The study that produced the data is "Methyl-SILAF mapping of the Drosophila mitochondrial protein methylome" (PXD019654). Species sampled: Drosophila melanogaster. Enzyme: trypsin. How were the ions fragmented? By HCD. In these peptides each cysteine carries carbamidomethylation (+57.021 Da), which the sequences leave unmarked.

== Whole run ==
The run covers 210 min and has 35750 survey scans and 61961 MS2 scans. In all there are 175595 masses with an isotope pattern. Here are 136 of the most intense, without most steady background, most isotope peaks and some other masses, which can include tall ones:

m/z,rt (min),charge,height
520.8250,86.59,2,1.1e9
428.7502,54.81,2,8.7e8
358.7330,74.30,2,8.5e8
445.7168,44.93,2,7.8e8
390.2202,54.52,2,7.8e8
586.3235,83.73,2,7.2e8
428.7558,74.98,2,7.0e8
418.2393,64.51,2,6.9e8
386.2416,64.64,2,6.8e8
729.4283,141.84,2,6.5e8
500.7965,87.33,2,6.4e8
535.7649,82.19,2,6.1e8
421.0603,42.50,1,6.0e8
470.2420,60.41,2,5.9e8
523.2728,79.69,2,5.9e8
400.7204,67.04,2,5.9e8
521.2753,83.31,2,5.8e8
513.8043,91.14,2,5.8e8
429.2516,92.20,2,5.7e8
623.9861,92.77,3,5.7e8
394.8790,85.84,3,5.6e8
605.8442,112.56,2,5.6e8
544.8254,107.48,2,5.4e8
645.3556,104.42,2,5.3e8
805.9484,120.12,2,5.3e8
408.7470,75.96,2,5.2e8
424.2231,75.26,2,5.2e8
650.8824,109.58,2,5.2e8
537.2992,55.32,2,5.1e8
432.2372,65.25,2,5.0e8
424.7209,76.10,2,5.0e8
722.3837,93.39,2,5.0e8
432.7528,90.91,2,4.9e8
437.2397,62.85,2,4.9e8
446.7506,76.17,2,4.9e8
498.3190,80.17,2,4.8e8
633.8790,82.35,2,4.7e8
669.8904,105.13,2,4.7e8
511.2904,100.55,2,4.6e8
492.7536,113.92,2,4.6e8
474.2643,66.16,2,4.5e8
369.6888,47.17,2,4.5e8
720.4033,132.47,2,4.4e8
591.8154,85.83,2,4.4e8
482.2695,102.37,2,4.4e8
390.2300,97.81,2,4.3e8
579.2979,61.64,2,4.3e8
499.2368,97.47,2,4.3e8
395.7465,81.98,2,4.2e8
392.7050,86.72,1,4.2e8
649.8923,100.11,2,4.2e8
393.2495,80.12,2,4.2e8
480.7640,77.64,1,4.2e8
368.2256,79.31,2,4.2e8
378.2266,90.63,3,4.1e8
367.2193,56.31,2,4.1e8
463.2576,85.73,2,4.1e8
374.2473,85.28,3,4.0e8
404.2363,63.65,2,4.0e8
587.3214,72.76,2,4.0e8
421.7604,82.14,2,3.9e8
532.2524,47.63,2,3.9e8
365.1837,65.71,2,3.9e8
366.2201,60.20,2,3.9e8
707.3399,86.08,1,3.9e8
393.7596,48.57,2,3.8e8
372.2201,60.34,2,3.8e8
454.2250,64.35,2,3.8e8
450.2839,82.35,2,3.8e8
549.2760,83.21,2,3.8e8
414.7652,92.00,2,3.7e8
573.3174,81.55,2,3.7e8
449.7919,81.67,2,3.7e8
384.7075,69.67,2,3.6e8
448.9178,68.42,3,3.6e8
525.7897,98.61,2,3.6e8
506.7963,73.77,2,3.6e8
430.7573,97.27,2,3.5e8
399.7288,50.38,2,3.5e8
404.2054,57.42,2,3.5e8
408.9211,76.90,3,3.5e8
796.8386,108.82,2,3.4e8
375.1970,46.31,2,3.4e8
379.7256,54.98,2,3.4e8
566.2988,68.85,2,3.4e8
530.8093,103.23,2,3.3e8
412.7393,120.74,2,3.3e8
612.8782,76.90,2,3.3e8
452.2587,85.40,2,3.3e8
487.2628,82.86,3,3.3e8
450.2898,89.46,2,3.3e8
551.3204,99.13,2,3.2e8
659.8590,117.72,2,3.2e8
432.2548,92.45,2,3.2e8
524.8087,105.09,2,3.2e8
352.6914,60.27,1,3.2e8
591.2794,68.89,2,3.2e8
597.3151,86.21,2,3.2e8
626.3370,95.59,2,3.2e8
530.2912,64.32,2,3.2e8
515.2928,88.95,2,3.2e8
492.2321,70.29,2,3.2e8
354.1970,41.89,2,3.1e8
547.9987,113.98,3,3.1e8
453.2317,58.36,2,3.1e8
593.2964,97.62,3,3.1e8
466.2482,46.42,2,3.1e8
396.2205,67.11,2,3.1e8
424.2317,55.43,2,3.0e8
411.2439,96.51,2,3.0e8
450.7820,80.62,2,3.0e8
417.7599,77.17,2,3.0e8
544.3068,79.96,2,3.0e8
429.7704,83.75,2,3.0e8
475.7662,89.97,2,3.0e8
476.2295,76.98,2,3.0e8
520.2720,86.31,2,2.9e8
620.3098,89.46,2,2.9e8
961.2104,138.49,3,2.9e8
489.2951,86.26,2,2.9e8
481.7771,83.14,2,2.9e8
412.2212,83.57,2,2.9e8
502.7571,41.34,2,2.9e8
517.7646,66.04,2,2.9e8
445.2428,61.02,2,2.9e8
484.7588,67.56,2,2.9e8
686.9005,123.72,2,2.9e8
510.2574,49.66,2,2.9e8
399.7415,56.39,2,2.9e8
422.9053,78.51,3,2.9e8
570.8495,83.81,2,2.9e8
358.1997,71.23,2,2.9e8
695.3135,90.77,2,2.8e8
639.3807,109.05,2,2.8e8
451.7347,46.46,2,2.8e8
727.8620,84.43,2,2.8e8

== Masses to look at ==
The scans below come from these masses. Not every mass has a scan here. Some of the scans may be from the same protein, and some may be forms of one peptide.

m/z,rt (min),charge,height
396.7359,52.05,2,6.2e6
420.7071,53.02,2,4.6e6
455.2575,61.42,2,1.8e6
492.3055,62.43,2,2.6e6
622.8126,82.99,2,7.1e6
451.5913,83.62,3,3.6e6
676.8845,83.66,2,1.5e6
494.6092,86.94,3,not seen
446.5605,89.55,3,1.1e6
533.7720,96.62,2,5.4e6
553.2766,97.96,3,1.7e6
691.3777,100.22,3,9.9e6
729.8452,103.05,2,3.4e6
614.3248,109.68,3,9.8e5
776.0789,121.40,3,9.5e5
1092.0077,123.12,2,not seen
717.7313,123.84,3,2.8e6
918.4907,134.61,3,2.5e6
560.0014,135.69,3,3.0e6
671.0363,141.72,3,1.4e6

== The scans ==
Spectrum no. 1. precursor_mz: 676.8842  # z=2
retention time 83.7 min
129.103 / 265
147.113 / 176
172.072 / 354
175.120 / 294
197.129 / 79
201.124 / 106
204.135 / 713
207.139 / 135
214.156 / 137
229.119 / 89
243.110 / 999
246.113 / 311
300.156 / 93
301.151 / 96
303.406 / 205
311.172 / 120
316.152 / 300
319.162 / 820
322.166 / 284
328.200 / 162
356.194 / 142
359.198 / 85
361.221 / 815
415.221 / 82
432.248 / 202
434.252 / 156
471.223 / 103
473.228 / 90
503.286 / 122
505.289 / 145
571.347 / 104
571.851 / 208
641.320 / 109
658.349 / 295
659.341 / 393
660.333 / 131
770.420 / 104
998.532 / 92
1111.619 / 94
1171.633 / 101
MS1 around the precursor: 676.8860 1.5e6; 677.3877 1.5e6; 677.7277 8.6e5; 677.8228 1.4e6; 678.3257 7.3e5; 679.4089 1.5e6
Call: QILDLATSHVQK
ID confidence: 0.90
Protein: Protoporphyrinogen oxidase (Ppox, Q9VC52)
Ion assignments: 147.113 -> y1 | 770.420 -> y7 | 998.532 -> y9 | 1111.619 -> y10 | 129.103 -> y1-H2O | 214.156 -> a2

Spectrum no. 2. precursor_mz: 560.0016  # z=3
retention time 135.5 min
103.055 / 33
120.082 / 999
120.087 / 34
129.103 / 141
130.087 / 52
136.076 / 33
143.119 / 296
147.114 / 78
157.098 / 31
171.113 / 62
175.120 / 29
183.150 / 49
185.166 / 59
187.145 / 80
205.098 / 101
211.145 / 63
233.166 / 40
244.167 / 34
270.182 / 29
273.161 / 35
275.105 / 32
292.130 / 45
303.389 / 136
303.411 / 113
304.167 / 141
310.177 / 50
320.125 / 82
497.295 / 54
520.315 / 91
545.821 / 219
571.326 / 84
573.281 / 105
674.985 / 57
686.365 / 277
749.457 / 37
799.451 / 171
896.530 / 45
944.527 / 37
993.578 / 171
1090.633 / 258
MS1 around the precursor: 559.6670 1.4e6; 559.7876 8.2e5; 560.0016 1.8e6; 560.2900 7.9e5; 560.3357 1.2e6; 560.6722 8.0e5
Call: GLFGVLPPFTKPLYK selected as M+1
ID confidence: 0.99
Protein: Protoporphyrinogen oxidase (Ppox, Q9VC52)
Ion assignments: 147.114 -> y1 | 310.177 -> y2 | 520.315 -> y4 | 749.457 -> y6 | 896.530 -> y7 | 993.578 -> y8 | 497.295 -> y8++ | 1090.633 -> y9 | 545.821 -> y9++ | 171.113 -> b2 | 129.103 -> y1-H2O | 130.087 -> y1-NH3 | 143.119 -> a2 | 157.098 -> internal-GV | 183.150 -> internal-LP-CO | 205.098 -> internal-FG | 211.145 -> internal-LP | 270.182 -> internal-GVL | 304.167 -> internal-FGV | 571.326 -> internal-PPFTK | 120.082 -> imm F | 136.076 -> imm Y

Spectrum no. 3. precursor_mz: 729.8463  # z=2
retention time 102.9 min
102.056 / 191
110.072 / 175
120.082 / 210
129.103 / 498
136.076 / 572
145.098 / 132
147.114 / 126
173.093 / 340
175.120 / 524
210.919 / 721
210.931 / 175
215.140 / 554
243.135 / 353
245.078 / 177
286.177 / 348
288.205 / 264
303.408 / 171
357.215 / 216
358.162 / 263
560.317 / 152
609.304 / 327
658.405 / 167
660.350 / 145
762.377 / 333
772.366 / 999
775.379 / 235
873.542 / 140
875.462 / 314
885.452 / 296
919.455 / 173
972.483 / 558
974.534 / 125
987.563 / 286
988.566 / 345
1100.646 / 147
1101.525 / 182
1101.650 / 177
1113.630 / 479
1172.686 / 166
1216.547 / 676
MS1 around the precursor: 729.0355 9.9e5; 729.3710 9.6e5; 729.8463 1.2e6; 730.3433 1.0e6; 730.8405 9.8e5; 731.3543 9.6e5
Call: LEDESIYSFAER
ID confidence: 0.99
Protein: Protoporphyrinogen oxidase (Ppox, Q9VC52)
Ion assignments: 175.120 -> y1 | 609.304 -> y5 | 772.366 -> y6 | 885.452 -> y7 | 972.483 -> y8 | 1101.525 -> y9 | 1216.547 -> y10 | 243.135 -> b2 | 358.162 -> b3 | 215.140 -> a2 | 245.078 -> internal-ED | 102.056 -> imm E | 120.082 -> imm F | 136.076 -> imm Y
Another precursor seems to contribute: TALAIDTIINQKR (2+, m/z 728.93): 173.093 -> b2 | 286.177 -> b3 | 357.215 -> b4 | 658.405 -> y5 | 987.563 -> y8 | 1100.646 -> y9

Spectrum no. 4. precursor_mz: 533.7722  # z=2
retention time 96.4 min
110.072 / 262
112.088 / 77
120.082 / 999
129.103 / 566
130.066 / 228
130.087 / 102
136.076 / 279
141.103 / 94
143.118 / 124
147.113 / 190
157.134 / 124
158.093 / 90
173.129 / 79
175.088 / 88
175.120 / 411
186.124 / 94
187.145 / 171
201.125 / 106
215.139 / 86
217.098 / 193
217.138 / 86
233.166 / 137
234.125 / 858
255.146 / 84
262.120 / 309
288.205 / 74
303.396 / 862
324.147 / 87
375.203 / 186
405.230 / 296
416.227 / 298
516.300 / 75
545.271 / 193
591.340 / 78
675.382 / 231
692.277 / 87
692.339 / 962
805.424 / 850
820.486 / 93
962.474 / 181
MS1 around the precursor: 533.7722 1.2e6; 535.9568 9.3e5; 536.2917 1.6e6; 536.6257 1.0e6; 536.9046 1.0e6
Call: NFIFESGPR
ID confidence: 0.99
Protein: Protoporphyrinogen oxidase (Ppox, Q9VC52)
Ion assignments: 175.120 -> y1 | 416.227 -> y4 | 545.271 -> y5 | 692.339 -> y6 | 805.424 -> y7 | 262.120 -> b2 | 375.203 -> b3 | 158.093 -> y1-NH3 | 255.146 -> y2-NH3 | 234.125 -> a2 | 112.088 -> imm R-NH3 | 120.082 -> imm F

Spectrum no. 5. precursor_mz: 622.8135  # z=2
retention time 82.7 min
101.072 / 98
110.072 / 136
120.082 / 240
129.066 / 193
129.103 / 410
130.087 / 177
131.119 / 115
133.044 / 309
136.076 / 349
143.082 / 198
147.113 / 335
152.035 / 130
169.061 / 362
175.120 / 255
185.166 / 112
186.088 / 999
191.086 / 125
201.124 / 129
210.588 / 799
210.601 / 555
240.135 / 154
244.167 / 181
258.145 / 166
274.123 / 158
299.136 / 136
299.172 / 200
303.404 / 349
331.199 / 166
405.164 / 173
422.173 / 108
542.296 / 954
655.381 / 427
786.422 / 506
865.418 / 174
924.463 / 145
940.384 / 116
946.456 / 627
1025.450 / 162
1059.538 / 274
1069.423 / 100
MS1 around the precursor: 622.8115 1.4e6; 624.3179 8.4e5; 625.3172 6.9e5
Call: GQLCMLPNSPK
ID confidence: 0.99
Protein: Protoporphyrinogen oxidase (Ppox, Q9VC52)
Ion assignments: 147.113 -> y1 | 244.167 -> y2 | 331.199 -> y3 | 542.296 -> y5 | 655.381 -> y6 | 786.422 -> y7 | 946.456 -> y8 | 1059.538 -> y9 | 186.088 -> b2 | 299.172 -> b3 | 129.103 -> y1-H2O | 130.087 -> y1-NH3 | 169.061 -> b2-NH3 | 274.123 -> internal-LC | 299.136 -> internal-PNS | 405.164 -> internal-LCM | 101.072 -> imm Q | 133.044 -> imm C(cam)

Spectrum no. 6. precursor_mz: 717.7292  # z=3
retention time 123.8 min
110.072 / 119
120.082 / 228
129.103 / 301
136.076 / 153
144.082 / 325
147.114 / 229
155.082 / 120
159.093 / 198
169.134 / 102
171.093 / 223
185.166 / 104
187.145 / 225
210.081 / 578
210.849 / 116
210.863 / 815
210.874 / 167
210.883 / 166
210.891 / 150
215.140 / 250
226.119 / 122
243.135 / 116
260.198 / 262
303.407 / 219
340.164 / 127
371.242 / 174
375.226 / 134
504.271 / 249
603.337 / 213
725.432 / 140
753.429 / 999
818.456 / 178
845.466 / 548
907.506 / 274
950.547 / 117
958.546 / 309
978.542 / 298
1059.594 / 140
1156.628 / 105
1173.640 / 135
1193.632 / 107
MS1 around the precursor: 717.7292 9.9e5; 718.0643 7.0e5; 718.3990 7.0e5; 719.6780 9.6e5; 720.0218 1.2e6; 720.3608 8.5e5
Call: TIRPVGEPGANTLELVEDLK
ID confidence: 0.99
Protein: Protoporphyrinogen oxidase (Ppox, Q9VC52)
Ion assignments: 147.114 -> y1 | 260.198 -> y2 | 375.226 -> y3 | 504.271 -> y4 | 603.337 -> y5 | 845.466 -> y7 | 958.546 -> y8 | 1059.594 -> y9 | 1173.640 -> y10 | 215.140 -> b2 | 371.242 -> b3 | 753.429 -> b7 | 907.506 -> b9 | 978.542 -> b10 | 1193.632 -> b12 | 129.103 -> y1-H2O | 187.145 -> a2 | 725.432 -> a7 | 950.547 -> a10 | 155.082 -> internal-PG | 226.119 -> internal-PGA | 243.135 -> internal-LE | 340.164 -> internal-PGAN

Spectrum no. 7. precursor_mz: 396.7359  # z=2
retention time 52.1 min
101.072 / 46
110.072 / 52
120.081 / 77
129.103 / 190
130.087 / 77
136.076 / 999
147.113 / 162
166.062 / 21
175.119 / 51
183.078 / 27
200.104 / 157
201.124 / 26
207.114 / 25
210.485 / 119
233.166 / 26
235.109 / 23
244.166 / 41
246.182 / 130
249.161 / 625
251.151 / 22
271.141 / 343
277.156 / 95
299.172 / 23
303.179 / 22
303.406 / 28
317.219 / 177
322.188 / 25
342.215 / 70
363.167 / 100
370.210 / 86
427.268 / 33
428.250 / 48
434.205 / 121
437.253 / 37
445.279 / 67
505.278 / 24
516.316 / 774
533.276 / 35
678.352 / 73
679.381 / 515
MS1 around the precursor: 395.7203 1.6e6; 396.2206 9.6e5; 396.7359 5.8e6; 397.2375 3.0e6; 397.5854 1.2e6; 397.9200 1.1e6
Call: LYAQAVK
ID confidence: 0.99
Protein: Protoporphyrinogen oxidase (Ppox, Q9VC52)
Ion assignments: 147.113 -> y1 | 246.182 -> y2 | 317.219 -> y3 | 445.279 -> y4 | 516.316 -> y5 | 679.381 -> y6 | 277.156 -> b2 | 129.103 -> y1-H2O | 130.087 -> y1-NH3 | 427.268 -> y4-H2O | 428.250 -> y4-NH3 | 249.161 -> a2 | 200.104 -> internal-AQ | 207.114 -> internal-YA-CO | 235.109 -> internal-YA | 271.141 -> internal-AQA | 299.172 -> internal-QAV | 363.167 -> internal-YAQ | 370.210 -> internal-AQAV | 434.205 -> internal-YAQA | 101.072 -> imm Q | 136.076 -> imm Y

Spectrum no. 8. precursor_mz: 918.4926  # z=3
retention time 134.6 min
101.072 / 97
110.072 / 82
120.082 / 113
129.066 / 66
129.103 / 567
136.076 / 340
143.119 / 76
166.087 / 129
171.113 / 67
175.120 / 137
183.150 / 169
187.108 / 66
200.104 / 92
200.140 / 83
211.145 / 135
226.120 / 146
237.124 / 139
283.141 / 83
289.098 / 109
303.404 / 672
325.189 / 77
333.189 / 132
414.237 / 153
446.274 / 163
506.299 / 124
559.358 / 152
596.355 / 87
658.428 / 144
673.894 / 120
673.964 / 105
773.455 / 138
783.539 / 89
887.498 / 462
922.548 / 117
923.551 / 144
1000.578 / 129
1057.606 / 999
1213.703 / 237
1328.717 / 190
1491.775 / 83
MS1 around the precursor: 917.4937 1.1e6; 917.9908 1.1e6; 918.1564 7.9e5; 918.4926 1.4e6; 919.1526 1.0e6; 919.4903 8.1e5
Call: TYKLPLSVCGAAYDGVGINDVILSAR selected as M+1
ID confidence: 0.99
Protein: Protoporphyrinogen oxidase (Ppox, Q9VC52)
Ion assignments: 175.120 -> y1 | 333.189 -> y3 | 446.274 -> y4 | 559.358 -> y5 | 658.428 -> y6 | 773.455 -> y7 | 887.498 -> y8 | 1000.578 -> y9 | 1057.606 -> y10 | 1213.703 -> y12 | 1328.717 -> y13 | 1491.775 -> y14 | 506.299 -> b4 | 237.124 -> a2 | 101.072 -> internal-GA-CO | 129.066 -> internal-GA | 143.119 -> internal-GI-CO | 171.113 -> internal-GI | 183.150 -> internal-LP-CO | 187.108 -> internal-SV | 200.104 -> internal-GAA | 211.145 -> internal-LP | 289.098 -> internal-CGA | 136.076 -> imm Y

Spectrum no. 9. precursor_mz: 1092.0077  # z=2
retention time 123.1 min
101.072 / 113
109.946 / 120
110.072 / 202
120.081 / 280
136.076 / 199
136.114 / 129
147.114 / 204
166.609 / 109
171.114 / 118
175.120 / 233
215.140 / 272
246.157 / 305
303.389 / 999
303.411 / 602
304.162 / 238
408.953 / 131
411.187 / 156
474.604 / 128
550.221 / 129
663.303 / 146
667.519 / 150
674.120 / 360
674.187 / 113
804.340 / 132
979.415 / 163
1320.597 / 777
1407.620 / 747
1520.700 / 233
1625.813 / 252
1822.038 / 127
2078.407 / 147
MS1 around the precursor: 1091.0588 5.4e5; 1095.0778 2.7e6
Call: EIADYAISPMICGICAGDAR
ID confidence: 0.90
Protein: Protoporphyrinogen oxidase (Ppox, Q9VC52)
Ion assignments: 175.120 -> y1 | 246.157 -> y2 | 979.415 -> y9 | 1320.597 -> y12 | 1407.620 -> y13 | 1520.700 -> y14 | 663.303 -> b6 | 411.187 -> b4-H2O | 215.140 -> a2 | 171.114 -> internal-GI | 136.076 -> imm Y

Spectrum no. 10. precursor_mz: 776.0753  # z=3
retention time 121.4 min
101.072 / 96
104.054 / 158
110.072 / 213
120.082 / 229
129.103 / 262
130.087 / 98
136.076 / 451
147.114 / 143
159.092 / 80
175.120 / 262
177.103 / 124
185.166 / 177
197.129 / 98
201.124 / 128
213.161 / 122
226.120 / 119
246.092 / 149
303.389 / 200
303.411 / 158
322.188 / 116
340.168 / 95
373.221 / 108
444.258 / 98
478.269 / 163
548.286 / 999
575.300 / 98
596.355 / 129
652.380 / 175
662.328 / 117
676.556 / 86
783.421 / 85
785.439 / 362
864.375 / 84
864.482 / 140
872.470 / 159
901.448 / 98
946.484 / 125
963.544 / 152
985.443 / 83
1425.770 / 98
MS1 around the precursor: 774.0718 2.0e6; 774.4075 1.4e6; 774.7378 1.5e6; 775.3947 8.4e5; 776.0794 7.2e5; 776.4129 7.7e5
Call: MNIKDAEVPVEHVVSSLPAYK
ID confidence: 0.90
Protein: Protoporphyrinogen oxidase (Ppox, Q9VC52)
Ion assignments: 147.114 -> y1 | 478.269 -> y4 | 864.482 -> y8 | 963.544 -> y9 | 1425.770 -> y13 | 246.092 -> b2 | 901.448 -> b8 | 129.103 -> y1-H2O | 130.087 -> y1-NH3 | 104.054 -> imm M | 110.072 -> imm H | 136.076 -> imm Y

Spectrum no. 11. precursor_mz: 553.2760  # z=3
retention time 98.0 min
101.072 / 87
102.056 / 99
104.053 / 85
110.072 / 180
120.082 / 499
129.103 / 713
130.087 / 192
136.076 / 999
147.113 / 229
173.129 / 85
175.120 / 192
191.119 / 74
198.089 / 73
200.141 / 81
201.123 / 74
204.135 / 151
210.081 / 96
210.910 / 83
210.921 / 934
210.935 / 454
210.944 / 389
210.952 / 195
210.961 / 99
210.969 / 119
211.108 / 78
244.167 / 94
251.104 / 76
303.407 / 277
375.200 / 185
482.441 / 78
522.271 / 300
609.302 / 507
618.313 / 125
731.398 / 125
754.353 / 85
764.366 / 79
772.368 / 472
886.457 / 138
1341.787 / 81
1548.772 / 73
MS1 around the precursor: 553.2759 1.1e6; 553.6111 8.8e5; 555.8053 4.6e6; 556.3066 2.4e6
Against scan 3, the neutral mass is about 199.13 Da heavier. Shared peaks include scan 3's y1, y5 and y6.
Call: AKLEDESIYSFAER
ID confidence: 0.90
Protein: Protoporphyrinogen oxidase (Ppox, Q9VC52)
Ion assignments: 175.120 -> y1 | 375.200 -> y3 | 522.271 -> y4 | 609.302 -> y5 | 772.368 -> y6 | 200.141 -> b2 | 886.457 -> b8 | 754.353 -> y6-H2O | 102.056 -> imm E | 120.082 -> imm F | 136.076 -> imm Y

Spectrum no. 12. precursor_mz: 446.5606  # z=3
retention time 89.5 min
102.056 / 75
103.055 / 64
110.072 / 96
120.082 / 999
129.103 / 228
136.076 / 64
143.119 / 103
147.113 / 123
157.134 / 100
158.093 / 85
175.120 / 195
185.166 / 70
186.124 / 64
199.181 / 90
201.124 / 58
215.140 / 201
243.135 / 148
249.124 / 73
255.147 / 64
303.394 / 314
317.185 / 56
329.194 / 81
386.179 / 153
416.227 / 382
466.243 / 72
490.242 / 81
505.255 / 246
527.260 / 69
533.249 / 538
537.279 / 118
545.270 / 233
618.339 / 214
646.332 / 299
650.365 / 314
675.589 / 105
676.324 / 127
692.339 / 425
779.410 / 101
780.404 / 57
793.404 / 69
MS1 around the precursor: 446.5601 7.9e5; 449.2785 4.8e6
Relative to scan 4, this peptide measures about 271.13 Da heavier. Recurring here: scan 4's y1, y4, y5 and y6. Moved by the same mass: scan 4's b2 to 533.249 (b4 here), b3 to 646.332 (b5 here).
Call: DRNFIFESGPR
ID confidence: 0.99
Protein: Protoporphyrinogen oxidase (Ppox, Q9VC52)
Ion assignments: 175.120 -> y1 | 329.194 -> y3 | 416.227 -> y4 | 545.270 -> y5 | 692.339 -> y6 | 386.179 -> b3 | 533.249 -> b4 | 646.332 -> b5 | 793.404 -> b6 | 158.093 -> y1-NH3 | 255.147 -> y2-NH3 | 527.260 -> y5-H2O | 505.255 -> a4 | 618.339 -> a5 | 102.056 -> imm E | 120.082 -> imm F

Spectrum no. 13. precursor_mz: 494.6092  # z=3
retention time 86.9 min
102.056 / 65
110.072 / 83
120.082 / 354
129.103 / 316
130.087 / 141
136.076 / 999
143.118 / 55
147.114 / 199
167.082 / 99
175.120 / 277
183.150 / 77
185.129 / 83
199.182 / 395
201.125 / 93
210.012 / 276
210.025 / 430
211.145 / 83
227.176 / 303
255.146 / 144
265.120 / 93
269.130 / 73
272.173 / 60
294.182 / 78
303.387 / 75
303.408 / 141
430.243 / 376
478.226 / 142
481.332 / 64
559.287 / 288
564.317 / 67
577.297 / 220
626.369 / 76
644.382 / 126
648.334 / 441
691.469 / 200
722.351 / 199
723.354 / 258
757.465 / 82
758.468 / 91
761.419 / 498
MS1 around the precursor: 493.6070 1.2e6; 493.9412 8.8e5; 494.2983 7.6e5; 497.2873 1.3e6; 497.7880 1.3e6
Call: FGKPLTIYEASPR selected as M+3
ID confidence: 0.99
Protein: Protoporphyrinogen oxidase (Ppox, Q9VC52)
Ion assignments: 175.120 -> y1 | 272.173 -> y2 | 559.287 -> y5 | 722.351 -> y6 | 430.243 -> b4 | 644.382 -> b6 | 757.465 -> b7 | 255.146 -> y2-NH3 | 626.369 -> b6-H2O | 102.056 -> imm E | 120.082 -> imm F | 136.076 -> imm Y | 723.354 -> y6 iso1 | 758.468 -> b7 iso1

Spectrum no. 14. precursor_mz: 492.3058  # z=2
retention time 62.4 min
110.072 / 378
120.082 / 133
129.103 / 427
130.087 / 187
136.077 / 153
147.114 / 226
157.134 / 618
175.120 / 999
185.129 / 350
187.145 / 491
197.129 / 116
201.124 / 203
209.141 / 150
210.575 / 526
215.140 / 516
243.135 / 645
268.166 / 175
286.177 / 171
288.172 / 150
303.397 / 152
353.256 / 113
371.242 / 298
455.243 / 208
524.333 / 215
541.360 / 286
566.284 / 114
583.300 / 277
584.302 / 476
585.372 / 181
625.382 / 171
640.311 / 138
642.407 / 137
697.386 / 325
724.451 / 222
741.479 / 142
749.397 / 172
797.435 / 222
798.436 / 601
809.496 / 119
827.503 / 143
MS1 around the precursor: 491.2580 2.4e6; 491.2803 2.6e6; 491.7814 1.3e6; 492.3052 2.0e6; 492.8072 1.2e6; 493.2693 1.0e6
Call: LEVTPIRR
ID confidence: 0.80
Protein: Protoporphyrinogen oxidase (Ppox, Q9VC52), if the peptide is right
Ion assignments: 175.120 -> y1 | 541.360 -> y4 | 642.407 -> y5 | 741.479 -> y6 | 371.242 -> y6++ | 243.135 -> b2 | 809.496 -> b7 | 524.333 -> y4-NH3 | 625.382 -> y5-NH3 | 724.451 -> y6-NH3 | 215.140 -> a2

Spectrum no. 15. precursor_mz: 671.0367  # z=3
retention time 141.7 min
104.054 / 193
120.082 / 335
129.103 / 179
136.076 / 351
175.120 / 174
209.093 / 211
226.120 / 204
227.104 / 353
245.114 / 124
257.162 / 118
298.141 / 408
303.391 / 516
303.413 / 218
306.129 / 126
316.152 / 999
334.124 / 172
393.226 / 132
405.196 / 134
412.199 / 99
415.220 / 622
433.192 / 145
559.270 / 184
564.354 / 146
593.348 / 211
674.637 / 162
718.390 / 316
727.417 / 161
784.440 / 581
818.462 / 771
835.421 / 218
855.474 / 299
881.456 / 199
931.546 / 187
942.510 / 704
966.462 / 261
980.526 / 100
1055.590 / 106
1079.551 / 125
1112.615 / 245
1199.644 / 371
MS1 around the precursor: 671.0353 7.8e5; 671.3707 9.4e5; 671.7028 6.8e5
Call: [+42.0106]-TTAVLGGGLSGLSAGYYLLR
ID confidence: 0.99
Protein: Protoporphyrinogen oxidase (Ppox, Q9VC52)
Ion assignments: 175.120 -> y1 | 564.354 -> y4 | 727.417 -> y5 | 784.440 -> y6 | 855.474 -> y7 | 942.510 -> y8 | 1055.590 -> y9 | 1112.615 -> y10 | 1199.644 -> y11 | 245.114 -> b2 | 316.152 -> b3 | 415.220 -> b4 | 227.104 -> b2-H2O | 298.141 -> b3-H2O | 136.076 -> imm Y

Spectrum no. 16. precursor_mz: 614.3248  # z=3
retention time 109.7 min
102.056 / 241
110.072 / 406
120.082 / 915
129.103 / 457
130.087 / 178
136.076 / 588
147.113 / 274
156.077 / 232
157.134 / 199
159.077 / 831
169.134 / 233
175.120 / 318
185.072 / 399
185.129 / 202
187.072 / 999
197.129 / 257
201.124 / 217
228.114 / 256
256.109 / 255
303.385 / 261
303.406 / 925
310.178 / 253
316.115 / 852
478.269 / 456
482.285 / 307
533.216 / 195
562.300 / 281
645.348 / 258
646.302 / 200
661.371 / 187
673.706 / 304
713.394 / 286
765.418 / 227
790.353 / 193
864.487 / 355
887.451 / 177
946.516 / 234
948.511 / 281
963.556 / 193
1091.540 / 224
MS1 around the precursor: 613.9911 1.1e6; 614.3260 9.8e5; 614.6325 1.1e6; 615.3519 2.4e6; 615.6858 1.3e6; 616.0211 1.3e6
Call: DAEVPVEHVVSSLPAYK selected as M+1
ID confidence: 0.99
Protein: Protoporphyrinogen oxidase (Ppox, Q9VC52)
Ion assignments: 147.113 -> y1 | 310.178 -> y2 | 478.269 -> y4 | 765.418 -> y7 | 864.487 -> y8 | 963.556 -> y9 | 482.285 -> y9++ | 713.394 -> y13++ | 187.072 -> b2 | 316.115 -> b3 | 129.103 -> y1-H2O | 130.087 -> y1-NH3 | 159.077 -> a2 | 169.134 -> internal-VP-CO | 197.129 -> internal-VP | 201.124 -> internal-SL | 562.300 -> internal-PVEHV | 661.371 -> internal-PVEHVV | 102.056 -> imm E | 110.072 -> imm H | 136.076 -> imm Y

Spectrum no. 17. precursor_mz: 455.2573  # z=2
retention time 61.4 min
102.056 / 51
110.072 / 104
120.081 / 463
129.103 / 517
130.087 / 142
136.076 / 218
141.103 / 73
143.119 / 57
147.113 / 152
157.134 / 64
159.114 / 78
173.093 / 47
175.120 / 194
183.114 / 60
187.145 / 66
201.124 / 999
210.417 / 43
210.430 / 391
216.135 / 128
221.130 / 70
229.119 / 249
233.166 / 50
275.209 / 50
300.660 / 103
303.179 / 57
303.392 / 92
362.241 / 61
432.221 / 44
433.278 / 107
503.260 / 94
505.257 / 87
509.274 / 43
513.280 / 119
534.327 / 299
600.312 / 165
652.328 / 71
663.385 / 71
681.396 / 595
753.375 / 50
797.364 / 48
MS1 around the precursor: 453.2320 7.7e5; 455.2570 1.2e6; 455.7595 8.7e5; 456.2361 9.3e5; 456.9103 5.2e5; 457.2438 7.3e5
Call: DLFTASKK
ID confidence: 0.99
Protein: Protoporphyrinogen oxidase (Ppox, Q9VC52)
Ion assignments: 147.113 -> y1 | 275.209 -> y2 | 362.241 -> y3 | 433.278 -> y4 | 534.327 -> y5 | 681.396 -> y6 | 229.119 -> b2 | 129.103 -> y1-H2O | 130.087 -> y1-NH3 | 663.385 -> y6-H2O | 201.124 -> a2 | 173.093 -> internal-TA | 216.135 -> internal-SK | 120.081 -> imm F

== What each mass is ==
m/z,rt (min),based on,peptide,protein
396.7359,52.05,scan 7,LYAQAVK,Ppox
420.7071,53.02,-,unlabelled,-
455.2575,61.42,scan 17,DLFTASKK,Ppox
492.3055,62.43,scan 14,LEVTPIRR (uncertain),"Ppox, if the peptide is right"
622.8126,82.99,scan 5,GQLCMLPNSPK,Ppox
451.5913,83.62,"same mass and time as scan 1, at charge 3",QILDLATSHVQK,Ppox
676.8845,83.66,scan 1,QILDLATSHVQK,Ppox
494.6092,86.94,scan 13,FGKPLTIYEASPR selected as M+3,Ppox
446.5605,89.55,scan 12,DRNFIFESGPR,Ppox
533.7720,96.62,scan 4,NFIFESGPR,Ppox
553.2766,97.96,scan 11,AKLEDESIYSFAER,Ppox
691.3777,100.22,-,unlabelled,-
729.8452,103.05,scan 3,LEDESIYSFAER,Ppox
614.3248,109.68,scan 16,DAEVPVEHVVSSLPAYK selected as M+1,Ppox
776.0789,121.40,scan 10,MNIKDAEVPVEHVVSSLPAYK,Ppox
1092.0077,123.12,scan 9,EIADYAISPMICGICAGDAR,Ppox
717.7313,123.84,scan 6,TIRPVGEPGANTLELVEDLK,Ppox
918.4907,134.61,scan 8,TYKLPLSVCGAAYDGVGINDVILSAR selected as M+1,Ppox
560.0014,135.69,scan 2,GLFGVLPPFTKPLYK selected as M+1,Ppox
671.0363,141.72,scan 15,[+42.0106]-TTAVLGGGLSGLSAGYYLLR,Ppox

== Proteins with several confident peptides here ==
- Scans 1, 2, 3, 4, 5, 6, 7, 8, 9, 10, 11, 12, 13, 15, 16 and 17: 16 peptides of Protoporphyrinogen oxidase (Ppox, Q9VC52). These scans cover residues 2-21, 23-35, 47-77, 99-124, 129-150, 155-174, 224-230, 278-298, 390-401 and 441-466 of its 475 residues. Scan 14 may belong here too.